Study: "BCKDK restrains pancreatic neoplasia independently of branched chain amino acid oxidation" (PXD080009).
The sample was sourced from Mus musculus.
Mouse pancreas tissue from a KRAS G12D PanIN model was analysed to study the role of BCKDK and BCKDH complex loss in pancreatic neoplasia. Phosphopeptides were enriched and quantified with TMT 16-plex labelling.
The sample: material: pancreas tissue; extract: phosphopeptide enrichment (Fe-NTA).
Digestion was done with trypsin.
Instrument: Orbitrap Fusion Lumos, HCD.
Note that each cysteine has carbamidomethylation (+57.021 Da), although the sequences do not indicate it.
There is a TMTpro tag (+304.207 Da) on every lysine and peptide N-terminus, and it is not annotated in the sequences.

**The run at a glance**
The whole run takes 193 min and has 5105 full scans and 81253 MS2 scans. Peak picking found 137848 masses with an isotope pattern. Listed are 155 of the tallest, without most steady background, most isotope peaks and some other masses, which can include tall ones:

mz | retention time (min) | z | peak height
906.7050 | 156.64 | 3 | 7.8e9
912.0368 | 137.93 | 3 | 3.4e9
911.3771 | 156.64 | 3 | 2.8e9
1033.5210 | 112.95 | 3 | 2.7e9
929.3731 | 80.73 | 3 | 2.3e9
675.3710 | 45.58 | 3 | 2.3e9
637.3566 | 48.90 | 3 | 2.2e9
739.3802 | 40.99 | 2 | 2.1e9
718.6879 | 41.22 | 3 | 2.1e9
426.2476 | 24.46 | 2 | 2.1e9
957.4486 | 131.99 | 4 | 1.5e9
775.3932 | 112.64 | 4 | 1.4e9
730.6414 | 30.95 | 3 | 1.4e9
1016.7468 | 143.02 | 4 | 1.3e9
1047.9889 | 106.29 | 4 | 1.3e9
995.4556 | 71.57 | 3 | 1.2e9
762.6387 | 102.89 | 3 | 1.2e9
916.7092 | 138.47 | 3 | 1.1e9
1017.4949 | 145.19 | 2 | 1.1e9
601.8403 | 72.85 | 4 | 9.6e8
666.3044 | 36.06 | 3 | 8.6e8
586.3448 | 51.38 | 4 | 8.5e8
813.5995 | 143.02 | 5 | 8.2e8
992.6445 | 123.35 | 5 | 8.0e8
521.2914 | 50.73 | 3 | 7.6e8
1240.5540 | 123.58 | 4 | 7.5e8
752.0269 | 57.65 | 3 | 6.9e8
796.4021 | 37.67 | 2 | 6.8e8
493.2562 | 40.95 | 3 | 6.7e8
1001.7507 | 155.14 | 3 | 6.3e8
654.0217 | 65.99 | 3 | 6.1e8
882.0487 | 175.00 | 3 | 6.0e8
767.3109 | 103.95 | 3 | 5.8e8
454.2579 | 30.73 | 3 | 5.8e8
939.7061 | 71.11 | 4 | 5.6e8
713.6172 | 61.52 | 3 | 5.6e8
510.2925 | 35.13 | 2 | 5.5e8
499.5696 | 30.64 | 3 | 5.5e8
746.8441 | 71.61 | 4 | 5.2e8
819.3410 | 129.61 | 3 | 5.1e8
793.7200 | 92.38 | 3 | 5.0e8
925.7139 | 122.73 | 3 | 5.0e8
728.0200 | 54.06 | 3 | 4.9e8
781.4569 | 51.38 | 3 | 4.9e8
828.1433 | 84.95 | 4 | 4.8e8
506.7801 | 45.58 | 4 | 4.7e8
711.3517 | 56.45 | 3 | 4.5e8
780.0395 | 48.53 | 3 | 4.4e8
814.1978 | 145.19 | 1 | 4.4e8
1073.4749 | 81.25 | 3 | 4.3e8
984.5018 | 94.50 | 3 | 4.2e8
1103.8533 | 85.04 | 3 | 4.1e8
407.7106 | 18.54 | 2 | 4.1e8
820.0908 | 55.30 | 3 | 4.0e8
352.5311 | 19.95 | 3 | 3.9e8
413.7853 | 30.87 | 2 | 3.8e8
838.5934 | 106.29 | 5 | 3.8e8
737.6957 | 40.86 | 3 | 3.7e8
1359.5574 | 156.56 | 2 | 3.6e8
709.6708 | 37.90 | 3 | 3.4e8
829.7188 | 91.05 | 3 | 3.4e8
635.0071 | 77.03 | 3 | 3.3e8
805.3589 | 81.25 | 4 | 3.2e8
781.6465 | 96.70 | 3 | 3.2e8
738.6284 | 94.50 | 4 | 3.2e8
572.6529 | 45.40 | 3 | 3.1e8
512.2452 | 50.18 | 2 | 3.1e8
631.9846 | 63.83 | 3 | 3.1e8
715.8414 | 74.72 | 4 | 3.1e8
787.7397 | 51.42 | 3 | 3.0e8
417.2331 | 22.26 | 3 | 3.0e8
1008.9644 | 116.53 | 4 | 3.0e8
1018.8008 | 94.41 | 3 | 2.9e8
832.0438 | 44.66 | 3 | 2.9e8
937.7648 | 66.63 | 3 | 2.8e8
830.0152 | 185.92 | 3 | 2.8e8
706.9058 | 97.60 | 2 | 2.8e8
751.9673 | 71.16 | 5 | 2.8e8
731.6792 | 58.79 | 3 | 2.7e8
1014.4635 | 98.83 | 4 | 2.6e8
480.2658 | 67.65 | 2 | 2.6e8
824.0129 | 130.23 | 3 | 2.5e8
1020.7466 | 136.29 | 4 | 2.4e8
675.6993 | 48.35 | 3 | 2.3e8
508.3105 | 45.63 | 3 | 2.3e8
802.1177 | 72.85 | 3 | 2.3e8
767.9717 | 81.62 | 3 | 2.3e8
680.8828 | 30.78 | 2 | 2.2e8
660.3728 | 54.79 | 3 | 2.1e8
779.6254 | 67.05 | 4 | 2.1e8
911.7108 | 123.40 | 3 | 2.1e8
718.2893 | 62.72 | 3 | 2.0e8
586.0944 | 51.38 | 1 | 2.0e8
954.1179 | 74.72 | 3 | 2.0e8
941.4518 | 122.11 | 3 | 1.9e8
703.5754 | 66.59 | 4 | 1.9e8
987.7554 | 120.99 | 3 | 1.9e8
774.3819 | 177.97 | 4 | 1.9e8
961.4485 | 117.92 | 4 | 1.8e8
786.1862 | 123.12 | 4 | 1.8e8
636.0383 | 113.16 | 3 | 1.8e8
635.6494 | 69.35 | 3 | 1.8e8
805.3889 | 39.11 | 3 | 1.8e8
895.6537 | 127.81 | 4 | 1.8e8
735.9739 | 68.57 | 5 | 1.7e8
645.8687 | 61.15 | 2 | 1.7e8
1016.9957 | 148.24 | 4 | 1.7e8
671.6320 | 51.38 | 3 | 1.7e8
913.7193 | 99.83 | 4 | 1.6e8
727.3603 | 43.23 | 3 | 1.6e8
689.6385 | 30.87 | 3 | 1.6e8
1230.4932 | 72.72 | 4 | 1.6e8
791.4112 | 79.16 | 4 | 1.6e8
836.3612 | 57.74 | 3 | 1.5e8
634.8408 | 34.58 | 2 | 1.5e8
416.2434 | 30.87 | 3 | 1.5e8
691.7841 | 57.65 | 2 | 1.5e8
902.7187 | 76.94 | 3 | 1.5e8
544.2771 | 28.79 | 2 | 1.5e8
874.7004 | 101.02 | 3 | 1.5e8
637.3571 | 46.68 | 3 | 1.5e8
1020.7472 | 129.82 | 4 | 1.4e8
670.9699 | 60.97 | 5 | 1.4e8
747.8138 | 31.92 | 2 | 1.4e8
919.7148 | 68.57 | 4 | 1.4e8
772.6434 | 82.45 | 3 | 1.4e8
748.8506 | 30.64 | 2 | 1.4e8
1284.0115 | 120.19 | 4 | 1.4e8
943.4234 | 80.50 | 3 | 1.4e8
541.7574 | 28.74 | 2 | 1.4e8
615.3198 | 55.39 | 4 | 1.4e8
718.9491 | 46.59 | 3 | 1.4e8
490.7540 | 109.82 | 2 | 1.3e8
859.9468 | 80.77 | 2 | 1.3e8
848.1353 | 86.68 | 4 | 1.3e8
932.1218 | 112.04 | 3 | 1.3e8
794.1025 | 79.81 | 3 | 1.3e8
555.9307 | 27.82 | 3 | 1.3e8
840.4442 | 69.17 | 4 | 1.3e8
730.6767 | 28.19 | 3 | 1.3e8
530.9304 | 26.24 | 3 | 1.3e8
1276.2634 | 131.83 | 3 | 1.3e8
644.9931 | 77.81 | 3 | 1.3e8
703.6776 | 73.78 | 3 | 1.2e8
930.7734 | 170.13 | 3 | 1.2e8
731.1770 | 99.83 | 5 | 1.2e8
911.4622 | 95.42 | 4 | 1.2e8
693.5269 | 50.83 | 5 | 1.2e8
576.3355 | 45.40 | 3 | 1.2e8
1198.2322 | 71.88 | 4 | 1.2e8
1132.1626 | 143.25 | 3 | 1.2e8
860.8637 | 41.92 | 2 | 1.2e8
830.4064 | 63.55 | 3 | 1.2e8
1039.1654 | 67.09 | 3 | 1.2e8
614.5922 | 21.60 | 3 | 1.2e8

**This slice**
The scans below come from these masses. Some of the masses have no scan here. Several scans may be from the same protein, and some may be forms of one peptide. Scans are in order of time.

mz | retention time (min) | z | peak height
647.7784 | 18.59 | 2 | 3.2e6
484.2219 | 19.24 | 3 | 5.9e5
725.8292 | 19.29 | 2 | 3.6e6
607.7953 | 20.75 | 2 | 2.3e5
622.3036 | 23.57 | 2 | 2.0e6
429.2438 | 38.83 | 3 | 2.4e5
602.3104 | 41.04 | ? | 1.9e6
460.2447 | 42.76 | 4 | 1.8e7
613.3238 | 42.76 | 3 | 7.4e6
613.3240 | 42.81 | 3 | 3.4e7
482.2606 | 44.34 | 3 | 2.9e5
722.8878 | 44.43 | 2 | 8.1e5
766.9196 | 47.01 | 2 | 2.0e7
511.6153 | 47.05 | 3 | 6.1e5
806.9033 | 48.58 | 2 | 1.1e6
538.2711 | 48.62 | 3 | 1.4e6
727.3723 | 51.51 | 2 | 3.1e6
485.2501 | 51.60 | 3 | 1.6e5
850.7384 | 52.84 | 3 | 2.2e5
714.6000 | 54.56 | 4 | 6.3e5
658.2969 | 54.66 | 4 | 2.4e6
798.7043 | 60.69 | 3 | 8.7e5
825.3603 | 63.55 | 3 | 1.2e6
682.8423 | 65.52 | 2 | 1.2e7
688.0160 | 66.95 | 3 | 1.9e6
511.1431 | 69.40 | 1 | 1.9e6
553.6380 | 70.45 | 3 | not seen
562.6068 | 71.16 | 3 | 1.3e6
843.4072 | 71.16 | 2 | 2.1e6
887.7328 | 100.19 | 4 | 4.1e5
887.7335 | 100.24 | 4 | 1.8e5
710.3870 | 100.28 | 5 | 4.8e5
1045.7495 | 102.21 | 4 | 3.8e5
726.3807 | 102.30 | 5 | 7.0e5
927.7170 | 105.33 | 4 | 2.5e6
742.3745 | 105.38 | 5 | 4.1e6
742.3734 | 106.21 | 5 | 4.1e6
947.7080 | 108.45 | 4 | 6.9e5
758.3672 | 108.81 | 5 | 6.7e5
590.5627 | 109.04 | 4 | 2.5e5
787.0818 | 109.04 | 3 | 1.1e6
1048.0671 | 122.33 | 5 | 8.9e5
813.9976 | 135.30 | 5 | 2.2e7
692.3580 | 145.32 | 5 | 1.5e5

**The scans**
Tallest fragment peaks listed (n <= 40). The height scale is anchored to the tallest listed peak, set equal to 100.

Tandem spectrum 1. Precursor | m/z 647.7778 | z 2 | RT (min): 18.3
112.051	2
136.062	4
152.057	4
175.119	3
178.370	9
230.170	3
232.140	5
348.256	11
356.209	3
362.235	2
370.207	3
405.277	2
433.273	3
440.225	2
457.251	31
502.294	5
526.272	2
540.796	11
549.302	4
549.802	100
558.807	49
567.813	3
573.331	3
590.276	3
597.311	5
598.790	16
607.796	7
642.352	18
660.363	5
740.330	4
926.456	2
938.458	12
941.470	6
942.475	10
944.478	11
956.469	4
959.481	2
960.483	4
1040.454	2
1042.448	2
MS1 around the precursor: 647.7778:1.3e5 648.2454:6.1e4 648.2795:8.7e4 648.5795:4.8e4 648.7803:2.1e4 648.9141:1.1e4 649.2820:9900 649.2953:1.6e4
Marked peaks: 175.119 (y1 +R) | 232.140 (y2 +G) | 457.251 (y4 +PQ) | 362.235 (b1 +G) | 433.273 (b2 +A) | 440.225 (y4-NH3) | 526.272 (y5-H3PO4) | 597.311 (y6-H3PO4) | 502.294 (b3-H3PO4) | 573.331 (b4-H3PO4) | 740.330 (b5-H3PO4) | 405.277 (a2) | 598.790 (precursor-H3PO4++)
Best hit: GAS[+79.9663]AS[+79.9663]PQGR (99%)

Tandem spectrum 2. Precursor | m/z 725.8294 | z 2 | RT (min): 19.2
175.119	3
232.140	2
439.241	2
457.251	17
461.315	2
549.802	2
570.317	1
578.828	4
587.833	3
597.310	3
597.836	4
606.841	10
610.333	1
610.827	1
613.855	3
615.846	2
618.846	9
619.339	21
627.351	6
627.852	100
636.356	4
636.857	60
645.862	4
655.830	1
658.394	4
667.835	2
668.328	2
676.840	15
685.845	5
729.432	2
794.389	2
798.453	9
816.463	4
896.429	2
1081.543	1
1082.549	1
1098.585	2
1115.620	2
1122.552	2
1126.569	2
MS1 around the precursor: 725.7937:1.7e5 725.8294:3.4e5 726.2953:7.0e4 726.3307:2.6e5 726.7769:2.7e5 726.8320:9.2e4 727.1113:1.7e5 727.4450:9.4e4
Compared with scan 1, the neutral mass is about 156.10 Da heavier. The peaks in common include scan 1's y1, y2 and y4.
Marked peaks: 175.119 (y1 +R) | 232.140 (y2 +G) | 457.251 (y4 +PQ) | 461.315 (b1 +R) | 439.241 (y4-H2O) | 597.310 (y6-H3PO4) | 658.394 (b4-H3PO4) | 729.432 (b5-H3PO4) | 896.429 (b6-H3PO4) | 676.840 (precursor-H3PO4++)
Best hit: RGAS[+79.9663]AS[+79.9663]PQGR (99%)

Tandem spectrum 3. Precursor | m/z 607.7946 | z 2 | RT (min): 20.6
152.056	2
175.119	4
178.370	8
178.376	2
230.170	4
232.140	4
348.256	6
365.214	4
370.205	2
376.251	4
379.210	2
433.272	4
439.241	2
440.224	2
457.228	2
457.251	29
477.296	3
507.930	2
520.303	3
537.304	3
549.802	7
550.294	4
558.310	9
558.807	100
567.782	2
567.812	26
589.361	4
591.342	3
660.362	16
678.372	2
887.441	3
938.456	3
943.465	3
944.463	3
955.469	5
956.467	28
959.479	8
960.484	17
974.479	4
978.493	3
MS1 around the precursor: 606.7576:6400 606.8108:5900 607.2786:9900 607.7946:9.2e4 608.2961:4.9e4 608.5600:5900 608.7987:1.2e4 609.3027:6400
Relative to scan 1, this peptide measures about 79.97 Da lighter. Recurring here: scan 1's b2, y1, y2 and y4.
Marked peaks: 175.119 (y1 +R) | 232.140 (y2 +G) | 457.251 (y4 +PQ) | 433.272 (b2 +GA) | 520.303 (b3 +S) | 591.342 (b4 +A) | 439.241 (y4-H2O) | 440.224 (y4-NH3) | 660.362 (b5-H3PO4) | 558.807 (precursor-H3PO4++)
Best hit: GASAS[+79.9663]PQGR (99%)

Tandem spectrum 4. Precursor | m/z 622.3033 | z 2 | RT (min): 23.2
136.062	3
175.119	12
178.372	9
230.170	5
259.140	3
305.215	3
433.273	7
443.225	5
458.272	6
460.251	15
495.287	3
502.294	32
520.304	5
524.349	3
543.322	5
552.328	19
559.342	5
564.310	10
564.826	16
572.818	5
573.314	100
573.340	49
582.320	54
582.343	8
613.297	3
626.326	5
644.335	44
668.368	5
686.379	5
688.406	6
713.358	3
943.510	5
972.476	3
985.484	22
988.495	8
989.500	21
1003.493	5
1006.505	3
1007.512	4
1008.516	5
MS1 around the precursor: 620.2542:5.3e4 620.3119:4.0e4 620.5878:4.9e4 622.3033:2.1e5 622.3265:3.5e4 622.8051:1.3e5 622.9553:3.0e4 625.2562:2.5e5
Marked peaks: 175.119 (y1 +R) | 460.251 (y4 +PST) | 644.335 (y6 +PS) | 433.273 (b1 +Q) | 259.140 (y2-NH3) | 443.225 (y4-NH3) | 626.326 (y6-H2O) | 713.358 (y7-H3PO4) | 502.294 (b2-H3PO4) | 686.379 (b4-H3PO4) | 573.314 (precursor-H3PO4++) | 613.297 (precursor-H2O++) | 305.215 (cleaved tag)
Best hit: QS[+79.9663]PSPSTR (85%); or QSPS[+79.9663]PSTR (10%)

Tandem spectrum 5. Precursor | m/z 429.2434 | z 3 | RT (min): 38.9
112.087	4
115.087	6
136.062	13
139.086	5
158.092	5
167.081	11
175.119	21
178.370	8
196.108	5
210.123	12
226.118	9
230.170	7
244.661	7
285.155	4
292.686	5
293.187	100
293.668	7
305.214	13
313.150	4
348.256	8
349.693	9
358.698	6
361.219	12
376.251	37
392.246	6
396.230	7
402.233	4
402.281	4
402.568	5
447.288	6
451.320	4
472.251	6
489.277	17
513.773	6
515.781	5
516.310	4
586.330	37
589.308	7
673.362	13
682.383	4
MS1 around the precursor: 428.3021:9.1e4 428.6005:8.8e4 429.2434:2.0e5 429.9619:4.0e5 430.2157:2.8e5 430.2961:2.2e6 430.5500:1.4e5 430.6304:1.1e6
Marked peaks: 175.119 (y1 +R) | 361.219 (y3 +SV) | 489.277 (y4 +Q) | 586.330 (y5 +P) | 293.668 (y5++) | 673.362 (y6 +S) | 376.251 (b1 +A) | 447.288 (b2 +A) | 516.310 (b3 +S[-18.0106]) | 158.092 (y1-NH3) | 472.251 (y4-NH3) | 285.155 (y5-NH3++) | 682.383 (b5-H2O) | 348.256 (a1) | 313.150 (int. SPQ) | 112.087 (immonium R-NH3) | 305.214 (cleaved tag)
Best hit: AAS[-18.0106]PSPQSVR (85%)

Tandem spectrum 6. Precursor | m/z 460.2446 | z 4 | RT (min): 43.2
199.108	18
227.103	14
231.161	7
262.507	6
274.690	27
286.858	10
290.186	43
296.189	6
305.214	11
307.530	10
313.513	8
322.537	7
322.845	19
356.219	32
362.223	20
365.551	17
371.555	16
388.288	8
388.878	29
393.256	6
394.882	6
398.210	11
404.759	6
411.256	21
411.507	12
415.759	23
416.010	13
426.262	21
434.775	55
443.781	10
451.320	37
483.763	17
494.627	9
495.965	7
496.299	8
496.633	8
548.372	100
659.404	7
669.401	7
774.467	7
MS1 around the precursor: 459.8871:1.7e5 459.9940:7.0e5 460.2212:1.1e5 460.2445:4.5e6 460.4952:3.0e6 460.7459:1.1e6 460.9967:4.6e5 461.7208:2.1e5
Marked peaks: 451.320 (y1 +K) | 548.372 (y2 +P) | 274.690 (y2++) | 774.467 (y4 +PE) | 231.161 (b1++ +R) | 659.404 (y3-H2O) | 393.256 (b4-H3PO4++) | 483.763 (b5-H3PO4++) | 305.214 (cleaved tag)
Best hit: RVS[+79.9663]RT[+79.9663]PEPK (99%)

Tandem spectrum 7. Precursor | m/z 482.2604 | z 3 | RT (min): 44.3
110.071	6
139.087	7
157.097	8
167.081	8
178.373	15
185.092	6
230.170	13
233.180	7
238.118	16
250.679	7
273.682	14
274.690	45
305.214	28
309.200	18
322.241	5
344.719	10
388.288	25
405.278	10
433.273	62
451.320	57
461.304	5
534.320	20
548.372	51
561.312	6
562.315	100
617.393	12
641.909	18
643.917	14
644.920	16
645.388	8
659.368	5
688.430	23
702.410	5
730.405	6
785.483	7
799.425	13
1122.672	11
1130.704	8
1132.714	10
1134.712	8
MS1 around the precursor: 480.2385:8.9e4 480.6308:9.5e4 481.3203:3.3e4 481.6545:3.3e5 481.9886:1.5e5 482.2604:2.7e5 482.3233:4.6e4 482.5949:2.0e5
Marked peaks: 451.320 (y1 +K) | 548.372 (y2 +P) | 274.690 (y2++) | 433.273 (b1 +Q) | 562.315 (b2 +E) | 659.368 (b3 +P) | 730.405 (b4 +A) | 617.393 (y3-H3PO4) | 309.200 (y3-H3PO4++) | 688.430 (y4-H3PO4) | 344.719 (y4-H3PO4++) | 785.483 (y5-H3PO4) | 799.425 (b5-H3PO4) | 405.278 (a1) | 534.320 (a2) | 702.410 (a4) | 305.214 (cleaved tag)
Best hit: QEPAS[+79.9663]PK (99%)

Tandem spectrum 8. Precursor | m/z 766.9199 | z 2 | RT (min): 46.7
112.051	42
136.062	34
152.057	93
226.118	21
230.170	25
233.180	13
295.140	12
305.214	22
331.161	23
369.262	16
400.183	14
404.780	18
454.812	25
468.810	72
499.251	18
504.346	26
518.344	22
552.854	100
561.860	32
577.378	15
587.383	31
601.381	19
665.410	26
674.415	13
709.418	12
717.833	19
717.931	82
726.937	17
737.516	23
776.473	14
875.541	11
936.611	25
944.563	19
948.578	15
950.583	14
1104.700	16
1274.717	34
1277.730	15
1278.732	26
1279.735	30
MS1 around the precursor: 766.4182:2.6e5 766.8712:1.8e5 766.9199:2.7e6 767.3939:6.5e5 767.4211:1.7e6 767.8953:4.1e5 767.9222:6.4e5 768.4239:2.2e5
Marked peaks: 331.161 (y3 +PQS) | 737.516 (b1 +K) | 936.611 (b3 +AQ) | 518.344 (b4++ +V) | 400.183 (y4-H3PO4) | 499.251 (y5-H3PO4) | 1104.700 (b5-H3PO4) | 552.854 (b5-H3PO4++) | 601.381 (b6-H3PO4++) | 665.410 (b7-H3PO4++) | 717.931 (precursor-H3PO4++) | 305.214 (cleaved tag)
Best hit: KAQVS[+79.9663]PQS (99%)

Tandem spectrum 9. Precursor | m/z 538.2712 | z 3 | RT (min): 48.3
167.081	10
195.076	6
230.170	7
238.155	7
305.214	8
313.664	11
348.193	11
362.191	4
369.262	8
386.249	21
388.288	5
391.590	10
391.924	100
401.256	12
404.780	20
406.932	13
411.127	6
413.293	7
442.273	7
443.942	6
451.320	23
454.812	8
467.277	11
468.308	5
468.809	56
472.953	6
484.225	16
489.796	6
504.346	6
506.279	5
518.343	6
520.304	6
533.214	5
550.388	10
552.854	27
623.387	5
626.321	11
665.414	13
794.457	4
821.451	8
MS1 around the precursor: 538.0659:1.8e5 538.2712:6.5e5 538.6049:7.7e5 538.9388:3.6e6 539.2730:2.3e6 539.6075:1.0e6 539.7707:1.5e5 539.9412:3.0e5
Marked peaks: 411.127 (y3 +PQS[+79.9663]) | 369.262 (b1++ +K) | 404.780 (b2++ +A) | 468.809 (b3++ +Q) | 518.343 (b4++ +V) | 552.854 (b5-H3PO4++) | 665.414 (b7-H3PO4++) | 305.214 (cleaved tag)
Best hit: KAQVS[+79.9663]PQS[+79.9663] (99%)

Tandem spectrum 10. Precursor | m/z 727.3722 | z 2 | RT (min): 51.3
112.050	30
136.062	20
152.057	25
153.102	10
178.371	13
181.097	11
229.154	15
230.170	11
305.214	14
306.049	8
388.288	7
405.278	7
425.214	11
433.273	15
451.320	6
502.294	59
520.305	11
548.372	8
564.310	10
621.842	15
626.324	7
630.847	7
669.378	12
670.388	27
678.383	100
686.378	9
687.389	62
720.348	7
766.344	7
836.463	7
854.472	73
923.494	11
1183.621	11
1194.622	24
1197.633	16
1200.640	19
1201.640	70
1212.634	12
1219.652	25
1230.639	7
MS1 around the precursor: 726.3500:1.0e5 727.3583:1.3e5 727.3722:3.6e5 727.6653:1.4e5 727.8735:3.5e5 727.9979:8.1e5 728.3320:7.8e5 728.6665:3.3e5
Relative to scan 4, the neutral mass is about 210.14 Da heavier. The peaks in common include scan 4's b1. Shifted by that mass: scan 4's y4 to 670.388 (y6 here), y6 to 854.472 (y8 here).
Marked peaks: 229.154 (y2 +PI) | 670.388 (y6) | 854.472 (y8 +PS) | 433.273 (b1 +Q) | 836.463 (y8-H2O) | 923.494 (y9-H3PO4) | 502.294 (b2-H3PO4) | 686.378 (b4-H3PO4) | 766.344 (b4-H2O) | 564.310 (b8-H3PO4++) | 405.278 (a1) | 678.383 (precursor-H3PO4++) | 626.324 (int. PSPSTR) | 305.214 (cleaved tag)
Best hit: QS[+79.9663]PSPSTRPI (85%)

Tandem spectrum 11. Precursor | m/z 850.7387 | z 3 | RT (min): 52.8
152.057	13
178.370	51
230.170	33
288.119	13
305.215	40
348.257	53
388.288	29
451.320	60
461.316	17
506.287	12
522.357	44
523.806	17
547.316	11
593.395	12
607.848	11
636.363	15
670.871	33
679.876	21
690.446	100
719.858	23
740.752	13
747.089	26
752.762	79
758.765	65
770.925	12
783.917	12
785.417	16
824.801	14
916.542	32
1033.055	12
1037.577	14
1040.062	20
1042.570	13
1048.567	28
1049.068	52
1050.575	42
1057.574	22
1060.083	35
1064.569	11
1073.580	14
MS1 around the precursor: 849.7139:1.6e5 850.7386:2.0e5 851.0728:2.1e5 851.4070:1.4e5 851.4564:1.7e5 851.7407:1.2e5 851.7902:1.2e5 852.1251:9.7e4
Marked peaks: 451.320 (y1 +K) | 522.357 (y2 +A) | 593.395 (y3 +A) | 690.446 (y4 +P) | 916.542 (y6 +PE) | 461.316 (b1 +R) | 523.806 (b7-H3PO4++) | 305.215 (cleaved tag)
Best hit: RVSSSRS[+79.9663]VS[+79.9663]GS[+79.9663]PEPAAK (35%); or RVSSS[+79.9663]RSVS[+79.9663]GS[+79.9663]PEPAAK (15%); or RVSS[+79.9663]SRSVS[+79.9663]GS[+79.9663]PEPAAK (15%); or RVS[+79.9663]SSRSVS[+79.9663]GS[+79.9663]PEPAAK (15%)

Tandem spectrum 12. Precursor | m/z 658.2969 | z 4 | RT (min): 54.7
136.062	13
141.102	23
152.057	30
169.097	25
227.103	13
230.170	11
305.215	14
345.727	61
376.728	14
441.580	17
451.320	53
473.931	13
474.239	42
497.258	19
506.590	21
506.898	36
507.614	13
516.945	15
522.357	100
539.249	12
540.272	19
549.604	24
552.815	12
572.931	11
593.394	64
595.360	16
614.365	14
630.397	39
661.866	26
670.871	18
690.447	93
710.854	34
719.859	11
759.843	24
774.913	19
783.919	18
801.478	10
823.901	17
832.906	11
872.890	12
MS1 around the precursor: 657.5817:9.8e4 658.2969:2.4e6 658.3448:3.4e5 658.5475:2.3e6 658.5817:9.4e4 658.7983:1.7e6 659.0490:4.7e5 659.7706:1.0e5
Marked peaks: 451.320 (y1 +K) | 522.357 (y2 +A) | 593.394 (y3 +A) | 690.447 (y4 +P) | 345.727 (y4++) | 801.478 (y5-H2O) | 141.102 (int. PA-CO) | 169.097 (int. PA) | 227.103 (int. PE) | 305.215 (cleaved tag)
Best hit: RVSS[+79.9663]S[+79.9663]RSVS[+79.9663]GS[+79.9663]PEPAAK (10%); or RVSSS[+79.9663]RS[+79.9663]VS[+79.9663]GS[+79.9663]PEPAAK (10%); or RVSS[+79.9663]SRS[+79.9663]VS[+79.9663]GS[+79.9663]PEPAAK (10%); or RVSS[+79.9663]S[+79.9663]RS[+79.9663]VSGS[+79.9663]PEPAAK (5%)

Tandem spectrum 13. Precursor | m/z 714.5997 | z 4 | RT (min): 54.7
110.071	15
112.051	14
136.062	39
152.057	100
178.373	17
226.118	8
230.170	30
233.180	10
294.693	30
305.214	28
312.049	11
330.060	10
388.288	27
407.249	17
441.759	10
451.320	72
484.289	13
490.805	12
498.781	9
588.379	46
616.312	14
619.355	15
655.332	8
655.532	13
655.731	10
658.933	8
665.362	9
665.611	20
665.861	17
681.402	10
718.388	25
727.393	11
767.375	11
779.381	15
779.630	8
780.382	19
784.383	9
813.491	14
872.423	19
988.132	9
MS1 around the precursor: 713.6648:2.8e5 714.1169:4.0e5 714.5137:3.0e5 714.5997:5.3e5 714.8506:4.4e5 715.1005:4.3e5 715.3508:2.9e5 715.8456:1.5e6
Marked peaks: 451.320 (y1 +K) | 588.379 (y2 +H) | 294.693 (y2++) | 813.491 (y4 +PQ) | 407.249 (y4++) | 490.805 (b3++ +NKE) | 619.355 (b6++ +AAD) | 767.375 (b8++ +T[+79.9663]D) | 441.759 (y5-H3PO4++) | 498.781 (y6-H3PO4++) | 718.388 (b8-H3PO4++) | 872.423 (b10-H2O++) | 110.071 (immonium H) | 305.214 (cleaved tag)
Best hit: NKEAADT[+79.9663]DVENS[+79.9663]PQHK (99%)

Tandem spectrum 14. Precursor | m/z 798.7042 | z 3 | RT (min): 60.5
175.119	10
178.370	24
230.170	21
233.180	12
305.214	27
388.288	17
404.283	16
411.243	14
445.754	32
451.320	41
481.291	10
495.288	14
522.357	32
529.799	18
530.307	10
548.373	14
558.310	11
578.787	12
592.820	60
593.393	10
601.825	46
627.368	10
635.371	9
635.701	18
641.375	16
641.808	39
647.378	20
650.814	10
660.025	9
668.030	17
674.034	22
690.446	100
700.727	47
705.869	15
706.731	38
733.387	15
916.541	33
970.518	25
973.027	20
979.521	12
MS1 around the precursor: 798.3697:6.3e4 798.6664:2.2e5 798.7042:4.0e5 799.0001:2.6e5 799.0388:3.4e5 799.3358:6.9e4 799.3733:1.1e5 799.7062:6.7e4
Marked peaks: 451.320 (y1 +K) | 522.357 (y2 +A) | 593.393 (y3 +A) | 690.446 (y4 +P) | 916.541 (y6 +PE) | 404.283 (b1 +V) | 411.243 (b5++) | 445.754 (b6-H3PO4++) | 495.288 (b7-H3PO4++) | 578.787 (b8-H3PO4++) | 305.214 (cleaved tag)
Best hit: VSSSRS[+79.9663]VS[+79.9663]GS[+79.9663]PEPAAK (85%); or VSSS[+79.9663]RSVS[+79.9663]GS[+79.9663]PEPAAK (5%); or VSS[+79.9663]SRSVS[+79.9663]GS[+79.9663]PEPAAK (5%)

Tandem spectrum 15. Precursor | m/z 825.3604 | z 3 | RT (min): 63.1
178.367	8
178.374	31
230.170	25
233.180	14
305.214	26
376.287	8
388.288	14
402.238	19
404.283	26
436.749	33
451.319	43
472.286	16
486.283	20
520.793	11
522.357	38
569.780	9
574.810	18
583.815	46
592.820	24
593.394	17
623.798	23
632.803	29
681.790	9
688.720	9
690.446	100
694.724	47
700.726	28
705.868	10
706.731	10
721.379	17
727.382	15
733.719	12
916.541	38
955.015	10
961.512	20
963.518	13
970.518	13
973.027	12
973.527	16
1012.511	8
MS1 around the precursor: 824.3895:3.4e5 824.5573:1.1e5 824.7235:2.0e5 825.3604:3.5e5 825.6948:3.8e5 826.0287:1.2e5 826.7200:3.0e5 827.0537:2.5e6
Marked peaks: 451.319 (y1 +K) | 522.357 (y2 +A) | 593.394 (y3 +A) | 690.446 (y4 +P) | 916.541 (y6 +PE) | 404.283 (b1 +V) | 402.238 (b5-H3PO4++) | 376.287 (a1) | 305.214 (cleaved tag)
Best hit: VSS[+79.9663]SRS[+79.9663]VS[+79.9663]GS[+79.9663]PEPAAK (25%); or VS[+79.9663]SSRS[+79.9663]VS[+79.9663]GS[+79.9663]PEPAAK (20%); or VSSS[+79.9663]RS[+79.9663]VS[+79.9663]GS[+79.9663]PEPAAK (20%)

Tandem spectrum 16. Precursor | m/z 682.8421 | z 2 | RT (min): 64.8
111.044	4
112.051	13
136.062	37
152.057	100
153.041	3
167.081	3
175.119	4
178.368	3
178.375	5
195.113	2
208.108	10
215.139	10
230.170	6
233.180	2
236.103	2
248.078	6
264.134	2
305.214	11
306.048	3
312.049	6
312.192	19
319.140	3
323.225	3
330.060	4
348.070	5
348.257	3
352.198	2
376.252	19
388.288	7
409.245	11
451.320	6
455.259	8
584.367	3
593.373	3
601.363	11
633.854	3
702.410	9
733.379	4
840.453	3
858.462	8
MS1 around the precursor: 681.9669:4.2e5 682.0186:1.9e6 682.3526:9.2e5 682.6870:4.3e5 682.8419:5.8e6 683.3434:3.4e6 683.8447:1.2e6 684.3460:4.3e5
Marked peaks: 215.139 (y2 +PV) | 312.192 (y3 +P) | 409.245 (y4 +P) | 376.252 (b1 +A) | 601.363 (b3 +PQ) | 702.410 (b4 +T) | 858.462 (b6-H3PO4) | 348.257 (a1) | 633.854 (precursor-H3PO4++) | 305.214 (cleaved tag)
Best hit: APQTSS[+79.9663]PPPV (85%); or APQTS[+79.9663]SPPPV (10%)

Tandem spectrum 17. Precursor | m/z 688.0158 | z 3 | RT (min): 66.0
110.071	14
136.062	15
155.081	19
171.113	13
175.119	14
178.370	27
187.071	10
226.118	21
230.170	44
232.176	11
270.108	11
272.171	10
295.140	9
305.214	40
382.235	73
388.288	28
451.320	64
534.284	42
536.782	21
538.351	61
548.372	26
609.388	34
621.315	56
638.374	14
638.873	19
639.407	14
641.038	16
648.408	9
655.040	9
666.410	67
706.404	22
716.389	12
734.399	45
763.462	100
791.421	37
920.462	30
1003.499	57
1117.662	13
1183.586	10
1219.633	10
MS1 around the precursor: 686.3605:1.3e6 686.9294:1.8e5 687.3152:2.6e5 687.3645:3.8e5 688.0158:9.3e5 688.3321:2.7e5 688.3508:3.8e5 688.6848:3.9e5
Marked peaks: 451.320 (y1 +K) | 538.351 (y2 +S) | 609.388 (y3 +A) | 666.410 (y4 +G) | 763.462 (y5 +P) | 382.235 (y5++) | 534.284 (b3 +GGD) | 621.315 (b4 +S) | 734.399 (b5 +I) | 791.421 (b6 +G) | 920.462 (b7 +E) | 716.389 (b5-H2O) | 1003.499 (b8-H3PO4) | 706.404 (a5) | 155.081 (int. PG) | 171.113 (int. IG) | 187.071 (int. GE) | 226.118 (int. PGA) | 305.214 (cleaved tag)
Best hit: GGDSIGET[+79.9663]PTPGASK (90%); or GGDSIGETPT[+79.9663]PGASK (10%)

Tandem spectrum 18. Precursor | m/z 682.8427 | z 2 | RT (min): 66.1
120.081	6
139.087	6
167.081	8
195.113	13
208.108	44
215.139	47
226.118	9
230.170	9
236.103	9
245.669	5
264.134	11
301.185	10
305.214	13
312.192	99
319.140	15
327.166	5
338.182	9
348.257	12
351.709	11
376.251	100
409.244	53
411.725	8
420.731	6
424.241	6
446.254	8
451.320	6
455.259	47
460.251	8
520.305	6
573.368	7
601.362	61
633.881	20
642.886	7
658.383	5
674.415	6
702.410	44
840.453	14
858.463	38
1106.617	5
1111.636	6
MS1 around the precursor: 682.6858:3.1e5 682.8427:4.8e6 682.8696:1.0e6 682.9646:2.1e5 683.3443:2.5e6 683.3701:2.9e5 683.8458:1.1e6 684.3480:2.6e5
Same precursor as scan 16. Recurring here: scan 16's b1, b3, b4, y2, y3 and y4.
Marked peaks: 215.139 (y2 +PV) | 312.192 (y3 +P) | 409.244 (y4 +P) | 376.251 (b1 +A) | 601.362 (b3 +PQ) | 702.410 (b4 +T) | 858.463 (b6-H3PO4) | 348.257 (a1) | 573.368 (a3) | 674.415 (a4) | 195.113 (int. PP) | 226.118 (int. PQ) | 327.166 (int. PQT) | 305.214 (cleaved tag)
Best hit: APQTSS[+79.9663]PPPV (85%); or APQTS[+79.9663]SPPPV (15%)

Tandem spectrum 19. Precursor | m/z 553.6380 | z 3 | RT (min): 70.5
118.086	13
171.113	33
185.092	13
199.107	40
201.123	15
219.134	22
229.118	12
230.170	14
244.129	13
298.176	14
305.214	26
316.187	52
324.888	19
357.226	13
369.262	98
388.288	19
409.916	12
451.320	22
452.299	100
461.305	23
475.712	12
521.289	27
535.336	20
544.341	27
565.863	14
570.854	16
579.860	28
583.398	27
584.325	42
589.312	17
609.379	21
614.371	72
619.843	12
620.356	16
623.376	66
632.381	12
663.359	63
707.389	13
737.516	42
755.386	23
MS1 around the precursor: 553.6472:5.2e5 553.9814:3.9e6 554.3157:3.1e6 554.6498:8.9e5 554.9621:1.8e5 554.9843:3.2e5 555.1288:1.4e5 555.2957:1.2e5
Marked peaks: 118.086 (y1 +V) | 219.134 (y2 +T) | 316.187 (y3 +P) | 737.516 (b1 +K) | 369.262 (b1++) | 201.123 (y2-H2O) | 298.176 (y3-H2O) | 452.299 (b3-H3PO4++) | 544.341 (b5-H3PO4++) | 584.325 (b5-H2O++) | 579.860 (b6-H3PO4++) | 619.843 (b6-H2O++) | 623.376 (b7-H3PO4++) | 663.359 (b7-H2O++) | 171.113 (int. PT-CO) | 185.092 (int. PS) | 199.107 (int. PT) | 305.214 (cleaved tag)
Best hit: KPS[+79.9663]PSASPTV (90%); or KPSPS[+79.9663]ASPTV (5%)

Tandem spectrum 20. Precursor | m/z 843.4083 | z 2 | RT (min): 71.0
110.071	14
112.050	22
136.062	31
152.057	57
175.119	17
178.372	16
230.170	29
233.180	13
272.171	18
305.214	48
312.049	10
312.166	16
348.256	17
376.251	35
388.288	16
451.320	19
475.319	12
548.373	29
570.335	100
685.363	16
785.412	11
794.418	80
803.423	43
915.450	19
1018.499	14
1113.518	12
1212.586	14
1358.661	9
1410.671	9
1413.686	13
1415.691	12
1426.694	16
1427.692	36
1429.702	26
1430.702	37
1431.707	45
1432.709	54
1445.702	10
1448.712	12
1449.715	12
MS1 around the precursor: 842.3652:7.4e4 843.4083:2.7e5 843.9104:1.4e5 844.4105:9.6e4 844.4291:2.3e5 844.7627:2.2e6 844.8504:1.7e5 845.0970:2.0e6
Marked peaks: 175.119 (y1 +R) | 272.171 (y2 +P) | 570.335 (y5 +LQG) | 685.363 (y6 +D) | 915.450 (y8 +TE) | 376.251 (b1 +A) | 475.319 (b2 +V) | 312.166 (y3-NH3) | 1113.518 (y10-H3PO4) | 1212.586 (y11-H3PO4) | 1018.499 (b7-H3PO4) | 348.256 (a1) | 794.418 (precursor-H3PO4++) | 305.214 (cleaved tag)
Best hit: AVS[+79.9663]ETEDLQGPR (95%)

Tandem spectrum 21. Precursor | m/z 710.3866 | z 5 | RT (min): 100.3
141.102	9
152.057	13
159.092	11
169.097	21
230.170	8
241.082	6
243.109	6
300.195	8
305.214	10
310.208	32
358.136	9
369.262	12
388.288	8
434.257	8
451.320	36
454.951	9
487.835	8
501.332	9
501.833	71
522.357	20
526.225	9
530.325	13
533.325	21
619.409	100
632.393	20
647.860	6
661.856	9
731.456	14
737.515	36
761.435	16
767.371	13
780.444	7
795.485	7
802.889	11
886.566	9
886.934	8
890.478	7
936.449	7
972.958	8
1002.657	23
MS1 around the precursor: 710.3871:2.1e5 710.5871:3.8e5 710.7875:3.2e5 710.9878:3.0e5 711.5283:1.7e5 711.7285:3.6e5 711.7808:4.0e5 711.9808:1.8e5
Marked peaks: 451.320 (y1 +K) | 522.357 (y2 +A) | 619.409 (y3 +P) | 310.208 (y3++) | 886.566 (y6 +PAV) | 737.515 (b1 +K) | 369.262 (b1++) | 1002.657 (b4 +PPA) | 501.833 (b4++) | 780.444 (b9++) | 731.456 (b9-H3PO4++) | 795.485 (b10-H3PO4++) | 141.102 (int. PA-CO) | 169.097 (int. PA) | 159.092 (immonium W) | 305.214 (cleaved tag)
Best hit: KPPAPPS[+79.9663]PVQSQSPSTNWSPAVPAK (90%)

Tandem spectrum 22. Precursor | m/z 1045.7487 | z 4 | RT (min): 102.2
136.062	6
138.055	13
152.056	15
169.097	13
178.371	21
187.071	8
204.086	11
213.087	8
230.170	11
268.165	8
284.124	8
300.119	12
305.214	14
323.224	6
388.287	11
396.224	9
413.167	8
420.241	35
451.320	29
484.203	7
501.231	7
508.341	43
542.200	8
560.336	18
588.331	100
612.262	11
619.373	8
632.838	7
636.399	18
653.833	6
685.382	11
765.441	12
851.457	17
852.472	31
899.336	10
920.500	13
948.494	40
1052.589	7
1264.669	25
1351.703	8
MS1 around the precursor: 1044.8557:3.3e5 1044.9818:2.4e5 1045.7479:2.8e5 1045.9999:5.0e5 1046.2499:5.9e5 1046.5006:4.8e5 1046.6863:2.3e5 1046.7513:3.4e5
Marked peaks: 451.320 (y1 +K) | 508.341 (y2 +G) | 636.399 (y3 +Q) | 765.441 (y4 +E) | 852.472 (y5 +S) | 1052.589 (y7 +SL) | 1264.669 (y9 +PD) | 632.838 (y9++) | 1351.703 (y10 +S) | 420.241 (b1 +D) | 588.331 (b3 +PA) | 685.382 (b4 +P) | 619.373 (y3-NH3) | 851.457 (b6-H3PO4) | 560.336 (a3) | 169.097 (int. PA) | 187.071 (int. GE) | 213.087 (int. PD) | 268.165 (int. PAV) | 284.124 (int. PGE) | 300.119 (int. SPD) | 396.224 (int. PAVQ) | 413.167 (int. PGEE) | 484.203 (int. PGEEA) | 612.262 (int. PGEEAQ) | 305.214 (cleaved tag)
Best hit: DPAPPS[+79.9663]PTSTSPAVQPGEEAQGDDLSPDSLSEQGK (70%); or DPAPPSPTSTS[+79.9663]PAVQPGEEAQGDDLSPDSLSEQGK (15%)

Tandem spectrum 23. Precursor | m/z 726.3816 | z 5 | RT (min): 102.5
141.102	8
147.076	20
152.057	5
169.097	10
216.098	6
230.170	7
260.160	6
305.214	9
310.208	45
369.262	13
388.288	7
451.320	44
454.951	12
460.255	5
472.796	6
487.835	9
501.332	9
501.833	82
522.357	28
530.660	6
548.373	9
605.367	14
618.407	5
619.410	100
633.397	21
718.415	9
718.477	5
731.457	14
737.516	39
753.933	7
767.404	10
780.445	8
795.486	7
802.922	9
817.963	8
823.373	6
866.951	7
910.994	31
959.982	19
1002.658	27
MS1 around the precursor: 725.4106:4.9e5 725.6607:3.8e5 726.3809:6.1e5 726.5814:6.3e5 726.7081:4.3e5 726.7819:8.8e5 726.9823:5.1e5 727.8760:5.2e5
Marked peaks: 451.320 (y1 +K) | 522.357 (y2 +A) | 619.410 (y3 +P) | 310.208 (y3++) | 718.477 (y4 +V) | 737.516 (b1 +K) | 369.262 (b1++) | 1002.658 (b4 +PPA) | 501.833 (b4++) | 780.445 (b9++) | 633.397 (b7-H3PO4++) | 731.457 (b9-H3PO4++) | 795.486 (b10-H3PO4++) | 141.102 (int. PA-CO) | 169.097 (int. PA) | 216.098 (int. QS) | 460.255 (int. PPAPP) | 305.214 (cleaved tag)
Best hit: KPPAPPS[+79.9663]PVQSQSPSTNWS[+79.9663]PAVPAK (45%); or KPPAPPS[+79.9663]PVQSQS[+79.9663]PSTNWSPAVPAK (30%); or KPPAPPS[+79.9663]PVQSQSPS[+79.9663]TNWSPAVPAK (5%)

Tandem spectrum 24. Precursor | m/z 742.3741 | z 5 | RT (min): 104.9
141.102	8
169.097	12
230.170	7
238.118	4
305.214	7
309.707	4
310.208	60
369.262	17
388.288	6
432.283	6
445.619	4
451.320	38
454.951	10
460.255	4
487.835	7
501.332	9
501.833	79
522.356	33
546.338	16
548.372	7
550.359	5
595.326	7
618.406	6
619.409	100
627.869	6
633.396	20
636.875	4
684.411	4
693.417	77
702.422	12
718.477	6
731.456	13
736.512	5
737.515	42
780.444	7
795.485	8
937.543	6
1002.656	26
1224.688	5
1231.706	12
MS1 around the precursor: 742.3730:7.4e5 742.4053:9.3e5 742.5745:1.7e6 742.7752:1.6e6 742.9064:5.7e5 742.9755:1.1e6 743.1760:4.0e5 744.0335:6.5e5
Marked peaks: 451.320 (y1 +K) | 522.356 (y2 +A) | 619.409 (y3 +P) | 310.208 (y3++) | 718.477 (y4 +V) | 737.515 (b1 +K) | 369.262 (b1++) | 1002.656 (b4 +PPA) | 501.833 (b4++) | 550.359 (b5++ +P) | 780.444 (b9++) | 633.396 (b7-H3PO4++) | 731.456 (b9-H3PO4++) | 795.485 (b10-H3PO4++) | 141.102 (int. PA-CO) | 169.097 (int. PA) | 460.255 (int. PPAPP) | 305.214 (cleaved tag)
Best hit: KPPAPPS[+79.9663]PVQSQS[+79.9663]PSTNWS[+79.9663]PAVPAK (50%); or KPPAPPS[+79.9663]PVQSQSPS[+79.9663]TNWS[+79.9663]PAVPAK (10%); or KPPAPPS[+79.9663]PVQS[+79.9663]QSPSTNWS[+79.9663]PAVPAK (5%); or KPPAPPS[+79.9663]PVQSQS[+79.9663]PS[+79.9663]TNWSPAVPAK (5%)

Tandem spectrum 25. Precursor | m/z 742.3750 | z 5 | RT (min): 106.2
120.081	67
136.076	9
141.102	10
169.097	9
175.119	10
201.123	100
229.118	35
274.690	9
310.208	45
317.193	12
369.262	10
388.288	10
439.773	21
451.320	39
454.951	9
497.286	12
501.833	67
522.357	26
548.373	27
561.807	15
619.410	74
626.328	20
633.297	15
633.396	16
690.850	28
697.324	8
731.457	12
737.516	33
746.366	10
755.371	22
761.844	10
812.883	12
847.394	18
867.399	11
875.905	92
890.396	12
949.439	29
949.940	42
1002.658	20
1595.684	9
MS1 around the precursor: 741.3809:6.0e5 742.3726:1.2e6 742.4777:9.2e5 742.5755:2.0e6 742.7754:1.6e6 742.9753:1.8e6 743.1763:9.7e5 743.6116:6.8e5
Marked peaks: 451.320 (y1 +K) | 522.357 (y2 +A) | 619.410 (y3 +P) | 310.208 (y3++) | 737.516 (b1 +K) | 369.262 (b1++) | 1002.658 (b4 +PPA) | 501.833 (b4++) | 633.396 (b7-H3PO4++) | 731.457 (b9-H3PO4++)
Best hit: KPPAPPS[+79.9663]PVQSQS[+79.9663]PSTNWS[+79.9663]PAVPAK (45%); or KPPAPPS[+79.9663]PVQSQSPS[+79.9663]TNWS[+79.9663]PAVPAK (10%); or KPPAPPS[+79.9663]PVQS[+79.9663]QSPSTNWS[+79.9663]PAVPAK (10%); or KPPAPPS[+79.9663]PVQS[+79.9663]QS[+79.9663]PSTNWSPAVPAK (5%)

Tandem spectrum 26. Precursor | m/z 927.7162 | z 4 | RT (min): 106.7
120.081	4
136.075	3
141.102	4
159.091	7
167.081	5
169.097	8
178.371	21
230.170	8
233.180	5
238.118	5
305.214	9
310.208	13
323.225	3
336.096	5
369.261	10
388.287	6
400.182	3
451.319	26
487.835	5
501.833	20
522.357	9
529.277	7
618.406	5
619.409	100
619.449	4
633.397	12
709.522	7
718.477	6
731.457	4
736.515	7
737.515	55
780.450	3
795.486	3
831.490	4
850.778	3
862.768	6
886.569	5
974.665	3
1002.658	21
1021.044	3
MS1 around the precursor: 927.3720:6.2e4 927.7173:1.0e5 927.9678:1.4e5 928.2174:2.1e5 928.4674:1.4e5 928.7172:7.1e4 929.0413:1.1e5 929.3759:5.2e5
Marked peaks: 451.319 (y1 +K) | 522.357 (y2 +A) | 619.409 (y3 +P) | 310.208 (y3++) | 718.477 (y4 +V) | 886.569 (y6 +PA) | 737.515 (b1 +K) | 369.261 (b1++) | 1002.658 (b4 +PPA) | 501.833 (b4++) | 780.450 (b9++) | 633.397 (b7-H3PO4++) | 731.457 (b9-H3PO4++) | 795.486 (b10-H3PO4++) | 709.522 (a1) | 974.665 (a4) | 141.102 (int. PA-CO) | 169.097 (int. PA) | 336.096 (int. S[+79.9663]PA) | 400.182 (int. PSTN) | 159.091 (immonium W) | 305.214 (cleaved tag)
Best hit: KPPAPPS[+79.9663]PVQSQS[+79.9663]PSTNWS[+79.9663]PAVPAK (50%); or KPPAPPS[+79.9663]PVQSQSPS[+79.9663]TNWS[+79.9663]PAVPAK (10%); or KPPAPPS[+79.9663]PVQSQS[+79.9663]PS[+79.9663]TNWSPAVPAK (5%); or KPPAPPS[+79.9663]PVQS[+79.9663]QSPSTNWS[+79.9663]PAVPAK (5%)

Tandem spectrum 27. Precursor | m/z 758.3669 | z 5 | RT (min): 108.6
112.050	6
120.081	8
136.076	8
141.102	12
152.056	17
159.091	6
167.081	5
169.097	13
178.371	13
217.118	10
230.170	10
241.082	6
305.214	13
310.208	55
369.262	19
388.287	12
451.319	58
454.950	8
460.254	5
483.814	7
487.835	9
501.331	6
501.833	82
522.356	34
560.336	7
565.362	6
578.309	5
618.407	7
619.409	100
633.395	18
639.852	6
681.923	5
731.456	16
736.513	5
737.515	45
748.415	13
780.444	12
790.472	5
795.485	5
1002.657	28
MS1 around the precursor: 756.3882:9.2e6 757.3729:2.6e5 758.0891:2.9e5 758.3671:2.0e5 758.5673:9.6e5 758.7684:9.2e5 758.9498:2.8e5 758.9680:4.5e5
Marked peaks: 451.319 (y1 +K) | 522.356 (y2 +A) | 619.409 (y3 +P) | 310.208 (y3++) | 737.515 (b1 +K) | 369.262 (b1++) | 1002.657 (b4 +PPA) | 501.833 (b4++) | 780.444 (b9++) | 633.395 (b7-H3PO4++) | 681.923 (b8-H3PO4++) | 731.456 (b9-H3PO4++) | 795.485 (b10-H3PO4++) | 141.102 (int. PA-CO) | 169.097 (int. PA) | 460.254 (int. PPAPP) | 159.091 (immonium W) | 305.214 (cleaved tag)
Best hit: KPPAPPS[+79.9663]PVQSQS[+79.9663]PS[+79.9663]TNWS[+79.9663]PAVPAK (30%); or KPPAPPS[+79.9663]PVQS[+79.9663]QS[+79.9663]PSTNWS[+79.9663]PAVPAK (20%); or KPPAPPS[+79.9663]PVQSQS[+79.9663]PST[+79.9663]NWS[+79.9663]PAVPAK (15%)

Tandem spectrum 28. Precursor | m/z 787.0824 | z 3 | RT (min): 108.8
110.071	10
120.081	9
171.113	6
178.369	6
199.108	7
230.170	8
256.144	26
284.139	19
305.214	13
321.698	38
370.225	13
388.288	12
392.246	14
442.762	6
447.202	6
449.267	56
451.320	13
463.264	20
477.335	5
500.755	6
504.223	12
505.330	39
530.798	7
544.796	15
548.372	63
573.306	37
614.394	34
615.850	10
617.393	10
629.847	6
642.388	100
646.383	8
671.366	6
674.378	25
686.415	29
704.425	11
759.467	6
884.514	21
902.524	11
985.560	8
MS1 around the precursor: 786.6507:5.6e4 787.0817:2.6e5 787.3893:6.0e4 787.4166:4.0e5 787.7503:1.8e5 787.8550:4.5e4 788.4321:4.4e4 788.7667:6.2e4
Marked peaks: 451.320 (y1 +K) | 548.372 (y2 +P) | 500.755 (y6++) | 392.246 (b1 +S) | 505.330 (b2 +L) | 642.388 (b3 +H) | 321.698 (b3++) | 370.225 (b4++ +P) | 463.264 (b5++ +W) | 544.796 (b6++ +Y) | 573.306 (b7++ +G) | 629.847 (b8++ +I) | 617.393 (y3-H3PO4) | 704.425 (y4-H3PO4) | 902.524 (y6-H3PO4) | 671.366 (b9-H2O++) | 477.335 (a2) | 614.394 (a3) | 171.113 (int. GI) | 199.108 (int. TP) | 256.144 (int. PW-CO) | 284.139 (int. PW) | 447.202 (int. PWY) | 504.223 (int. PWYG) | 110.071 (immonium H) | 305.214 (cleaved tag)
Best hit: SLHPWYGITPTSS[+79.9663]PK (90%); or SLHPWYGITPTS[+79.9663]SPK (5%)

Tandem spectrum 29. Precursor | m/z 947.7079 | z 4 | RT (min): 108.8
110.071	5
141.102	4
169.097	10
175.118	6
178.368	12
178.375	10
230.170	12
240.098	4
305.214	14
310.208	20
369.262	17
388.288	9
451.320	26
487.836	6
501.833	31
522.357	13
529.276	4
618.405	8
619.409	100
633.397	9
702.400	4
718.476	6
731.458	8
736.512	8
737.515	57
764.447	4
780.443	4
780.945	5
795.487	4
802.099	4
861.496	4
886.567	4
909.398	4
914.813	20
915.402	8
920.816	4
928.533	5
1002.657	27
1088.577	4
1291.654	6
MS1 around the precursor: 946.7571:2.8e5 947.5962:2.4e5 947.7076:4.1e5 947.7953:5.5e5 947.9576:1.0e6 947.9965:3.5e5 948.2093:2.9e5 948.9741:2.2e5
Marked peaks: 451.320 (y1 +K) | 522.357 (y2 +A) | 619.409 (y3 +P) | 310.208 (y3++) | 718.476 (y4 +V) | 886.567 (y6 +PA) | 737.515 (b1 +K) | 369.262 (b1++) | 1002.657 (b4 +PPA) | 501.833 (b4++) | 780.443 (b9++) | 633.397 (b7-H3PO4++) | 731.458 (b9-H3PO4++) | 795.487 (b10-H3PO4++) | 141.102 (int. PA-CO) | 169.097 (int. PA) | 305.214 (cleaved tag) | 780.945 (b9++ iso1)
Best hit: KPPAPPS[+79.9663]PVQSQS[+79.9663]PS[+79.9663]TNWS[+79.9663]PAVPAK (30%); or KPPAPPS[+79.9663]PVQS[+79.9663]QS[+79.9663]PSTNWS[+79.9663]PAVPAK (20%); or KPPAPPS[+79.9663]PVQSQS[+79.9663]PST[+79.9663]NWS[+79.9663]PAVPAK (15%)

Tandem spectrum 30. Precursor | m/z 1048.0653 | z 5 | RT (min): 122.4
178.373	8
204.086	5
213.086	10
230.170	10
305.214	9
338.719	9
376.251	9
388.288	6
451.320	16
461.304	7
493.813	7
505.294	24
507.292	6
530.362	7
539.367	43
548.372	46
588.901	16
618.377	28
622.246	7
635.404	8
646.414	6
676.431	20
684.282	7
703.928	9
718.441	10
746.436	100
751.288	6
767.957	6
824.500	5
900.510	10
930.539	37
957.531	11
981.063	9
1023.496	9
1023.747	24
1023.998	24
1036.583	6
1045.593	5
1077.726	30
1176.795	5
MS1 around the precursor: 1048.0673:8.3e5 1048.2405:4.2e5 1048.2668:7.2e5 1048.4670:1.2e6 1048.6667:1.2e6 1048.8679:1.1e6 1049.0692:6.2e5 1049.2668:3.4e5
Marked peaks: 451.320 (y1 +K) | 548.372 (y2 +P) | 1077.726 (y4 +PK) | 539.367 (y4++) | 1176.795 (y5 +V) | 588.901 (y5++) | 646.414 (y6++ +D) | 703.928 (y7++ +D) | 767.957 (y8++ +Q) | 824.500 (y9++ +I) | 930.539 (y11++ +PD) | 981.063 (y12++ +T) | 376.251 (b1 +A) | 505.294 (b2 +E) | 618.377 (b3 +L) | 746.436 (b4 +Q) | 900.510 (b6 +PG) | 957.531 (b7 +G) | 530.362 (y2-H2O) | 1036.583 (b8-H2O) | 718.441 (a4) | 213.086 (int. PD) | 684.282 (int. PDIQDD) | 305.214 (cleaved tag)
Best hit: AELQPGGPS[+79.9663]EDECS[+79.9663]DAS[+79.9663]VEAAEDCVQTPDIQDDVPKPK (45%); or AELQPGGPS[+79.9663]EDECSDAS[+79.9663]VEAAEDCVQT[+79.9663]PDIQDDVPKPK (10%); or AELQPGGPS[+79.9663]EDECS[+79.9663]DASVEAAEDCVQT[+79.9663]PDIQDDVPKPK (10%); or AELQPGGPSEDECS[+79.9663]DAS[+79.9663]VEAAEDCVQT[+79.9663]PDIQDDVPKPK (10%)

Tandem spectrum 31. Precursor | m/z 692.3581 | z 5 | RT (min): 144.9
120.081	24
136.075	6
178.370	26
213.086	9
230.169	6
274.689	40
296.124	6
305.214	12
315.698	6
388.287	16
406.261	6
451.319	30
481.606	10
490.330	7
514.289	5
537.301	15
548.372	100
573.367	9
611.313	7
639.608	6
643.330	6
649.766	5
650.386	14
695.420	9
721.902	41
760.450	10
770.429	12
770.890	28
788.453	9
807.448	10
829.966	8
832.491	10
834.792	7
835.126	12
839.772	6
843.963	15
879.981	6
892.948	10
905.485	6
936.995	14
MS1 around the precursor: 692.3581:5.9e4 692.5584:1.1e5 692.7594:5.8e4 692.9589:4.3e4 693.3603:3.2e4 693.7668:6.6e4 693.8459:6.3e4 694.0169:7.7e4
Marked peaks: 451.319 (y1 +K) | 548.372 (y2 +P) | 274.689 (y2++) | 760.450 (y4 +PD) | 406.261 (b1 +T) | 537.301 (b2 +M) | 650.386 (b3 +I) | 770.890 (b10++) | 892.948 (b12++ +PF) | 839.772 (b17+++) | 695.420 (y8-H3PO4++) | 788.453 (y10-H3PO4++) | 832.491 (b5-H3PO4) | 721.902 (b10-H3PO4++) | 770.429 (b11-H3PO4++) | 843.963 (b12-H3PO4++) | 936.995 (b14-H3PO4++) | 213.086 (int. DP) | 490.330 (int. GK) | 611.313 (int. PERLD) | 120.081 (immonium F) | 305.214 (cleaved tag)
Best hit: TMIIS[+79.9663]PERLDPFADGGKT[+79.9663]PDPK (99%)

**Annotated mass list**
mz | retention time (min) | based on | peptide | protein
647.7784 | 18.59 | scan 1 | GAS[+79.9663]AS[+79.9663]PQGR | Srrm1
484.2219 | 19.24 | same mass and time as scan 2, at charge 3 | RGAS[+79.9663]AS[+79.9663]PQGR | Srrm1
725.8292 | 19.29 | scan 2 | RGAS[+79.9663]AS[+79.9663]PQGR | Srrm1
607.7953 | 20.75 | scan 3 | GASAS[+79.9663]PQGR | Srrm1
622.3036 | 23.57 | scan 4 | QS[+79.9663]PSPSTR (site uncertain) | Srrm1
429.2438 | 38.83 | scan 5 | AAS[-18.0106]PSPQSVR | Srrm1
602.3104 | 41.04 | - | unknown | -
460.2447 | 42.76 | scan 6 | RVS[+79.9663]RT[+79.9663]PEPK | Srrm1
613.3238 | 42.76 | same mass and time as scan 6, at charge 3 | RVS[+79.9663]RT[+79.9663]PEPK | Srrm1
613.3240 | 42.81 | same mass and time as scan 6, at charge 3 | RVS[+79.9663]RT[+79.9663]PEPK | Srrm1
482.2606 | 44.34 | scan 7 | QEPAS[+79.9663]PK | Ncoa2
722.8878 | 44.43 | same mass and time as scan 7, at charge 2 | QEPAS[+79.9663]PK | Ncoa2
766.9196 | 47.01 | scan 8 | KAQVS[+79.9663]PQS | Srrm1
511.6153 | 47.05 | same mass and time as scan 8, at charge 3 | KAQVS[+79.9663]PQS | Srrm1
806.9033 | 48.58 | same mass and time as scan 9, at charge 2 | KAQVS[+79.9663]PQS[+79.9663] | Srrm1
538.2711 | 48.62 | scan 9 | KAQVS[+79.9663]PQS[+79.9663] | Srrm1
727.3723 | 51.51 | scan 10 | QS[+79.9663]PSPSTRPI | Srrm1
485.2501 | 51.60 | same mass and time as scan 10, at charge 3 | QS[+79.9663]PSPSTRPI | Srrm1
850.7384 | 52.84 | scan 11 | RVSSSRS[+79.9663]VS[+79.9663]GS[+79.9663]PEPAAK (only a guess) | Srrm1, if the peptide is right
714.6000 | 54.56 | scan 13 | NKEAADT[+79.9663]DVENS[+79.9663]PQHK | Pinx1
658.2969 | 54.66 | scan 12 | RVSS[+79.9663]S[+79.9663]RSVS[+79.9663]GS[+79.9663]PEPAAK (only a guess) | Srrm1, if the peptide is right
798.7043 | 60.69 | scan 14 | VSSSRS[+79.9663]VS[+79.9663]GS[+79.9663]PEPAAK (site uncertain) | Srrm1
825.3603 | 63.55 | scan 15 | VSS[+79.9663]SRS[+79.9663]VS[+79.9663]GS[+79.9663]PEPAAK (only a guess) | Srrm1, if the peptide is right
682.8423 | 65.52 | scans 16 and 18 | APQTSS[+79.9663]PPPV (site uncertain) | Srrm1
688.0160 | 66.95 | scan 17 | GGDSIGET[+79.9663]PTPGASK (site uncertain) | Sf3b1
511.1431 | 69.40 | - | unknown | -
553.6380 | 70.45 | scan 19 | KPS[+79.9663]PSASPTV (site uncertain) | Micall1
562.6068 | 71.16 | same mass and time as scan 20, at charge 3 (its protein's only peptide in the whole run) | AVS[+79.9663]ETEDLQGPR | Zfand6 (rests on one peptide)
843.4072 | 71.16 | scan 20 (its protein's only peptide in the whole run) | AVS[+79.9663]ETEDLQGPR | Zfand6 (rests on one peptide)
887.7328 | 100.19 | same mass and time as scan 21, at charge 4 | KPPAPPS[+79.9663]PVQSQSPSTNWSPAVPAK | Srrm1
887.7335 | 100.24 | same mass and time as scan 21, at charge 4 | KPPAPPS[+79.9663]PVQSQSPSTNWSPAVPAK | Srrm1
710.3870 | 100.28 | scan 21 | KPPAPPS[+79.9663]PVQSQSPSTNWSPAVPAK | Srrm1
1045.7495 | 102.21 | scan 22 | DPAPPS[+79.9663]PTSTSPAVQPGEEAQGDDLSPDSLSEQGK (uncertain) | Micall1, if the peptide is right
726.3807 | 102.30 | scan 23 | KPPAPPS[+79.9663]PVQSQSPSTNWS[+79.9663]PAVPAK (only a guess) | Srrm1, if the peptide is right
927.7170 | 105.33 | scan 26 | KPPAPPS[+79.9663]PVQSQS[+79.9663]PSTNWS[+79.9663]PAVPAK (only a guess) | Srrm1, if the peptide is right
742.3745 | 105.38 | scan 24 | KPPAPPS[+79.9663]PVQSQS[+79.9663]PSTNWS[+79.9663]PAVPAK (only a guess) | Srrm1, if the peptide is right
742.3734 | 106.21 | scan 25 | KPPAPPS[+79.9663]PVQSQS[+79.9663]PSTNWS[+79.9663]PAVPAK (only a guess) | Srrm1, if the peptide is right
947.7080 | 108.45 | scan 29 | KPPAPPS[+79.9663]PVQSQS[+79.9663]PS[+79.9663]TNWS[+79.9663]PAVPAK (only a guess) | Srrm1, if the peptide is right
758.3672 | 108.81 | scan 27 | KPPAPPS[+79.9663]PVQSQS[+79.9663]PS[+79.9663]TNWS[+79.9663]PAVPAK (only a guess) | Srrm1, if the peptide is right
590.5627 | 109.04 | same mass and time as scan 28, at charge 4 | SLHPWYGITPTSS[+79.9663]PK (site uncertain) | Micall1
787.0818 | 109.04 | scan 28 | SLHPWYGITPTSS[+79.9663]PK (site uncertain) | Micall1
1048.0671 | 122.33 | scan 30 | AELQPGGPS[+79.9663]EDECS[+79.9663]DAS[+79.9663]VEAAEDCVQTPDIQDDVPKPK (only a guess) | Pinx1, if the peptide is right
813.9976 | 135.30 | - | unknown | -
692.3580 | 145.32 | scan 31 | TMIIS[+79.9663]PERLDPFADGGKT[+79.9663]PDPK | Sf3b1

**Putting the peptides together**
- Scans 1, 2, 3, 4, 5, 6, 8, 9, 10, 14, 16, 18 and 21: 10 peptides of Serine/arginine repetitive matrix protein 1 (Srrm1, Q52KI8). These scans cover residues 709-718, 720-739, 741-749, 777-786, 788-828 and 939-946 of its 946 residues. Scans 11, 12, 15, 23, 24, 25, 26, 27 and 29 may belong here too.
- Scans 17 and 31: 2 peptides of Splicing factor 3B subunit 1 (Sf3b1, Q99NB9). These scans cover residues 125-146 and 319-333 of its 1304 residues.
- Scans 19 and 28: 2 peptides of MICAL-like protein 1 (Micall1, Q8BGT6). These scans cover residues 469-483 and 645-654 of its 870 residues. Scan 22 may belong here too.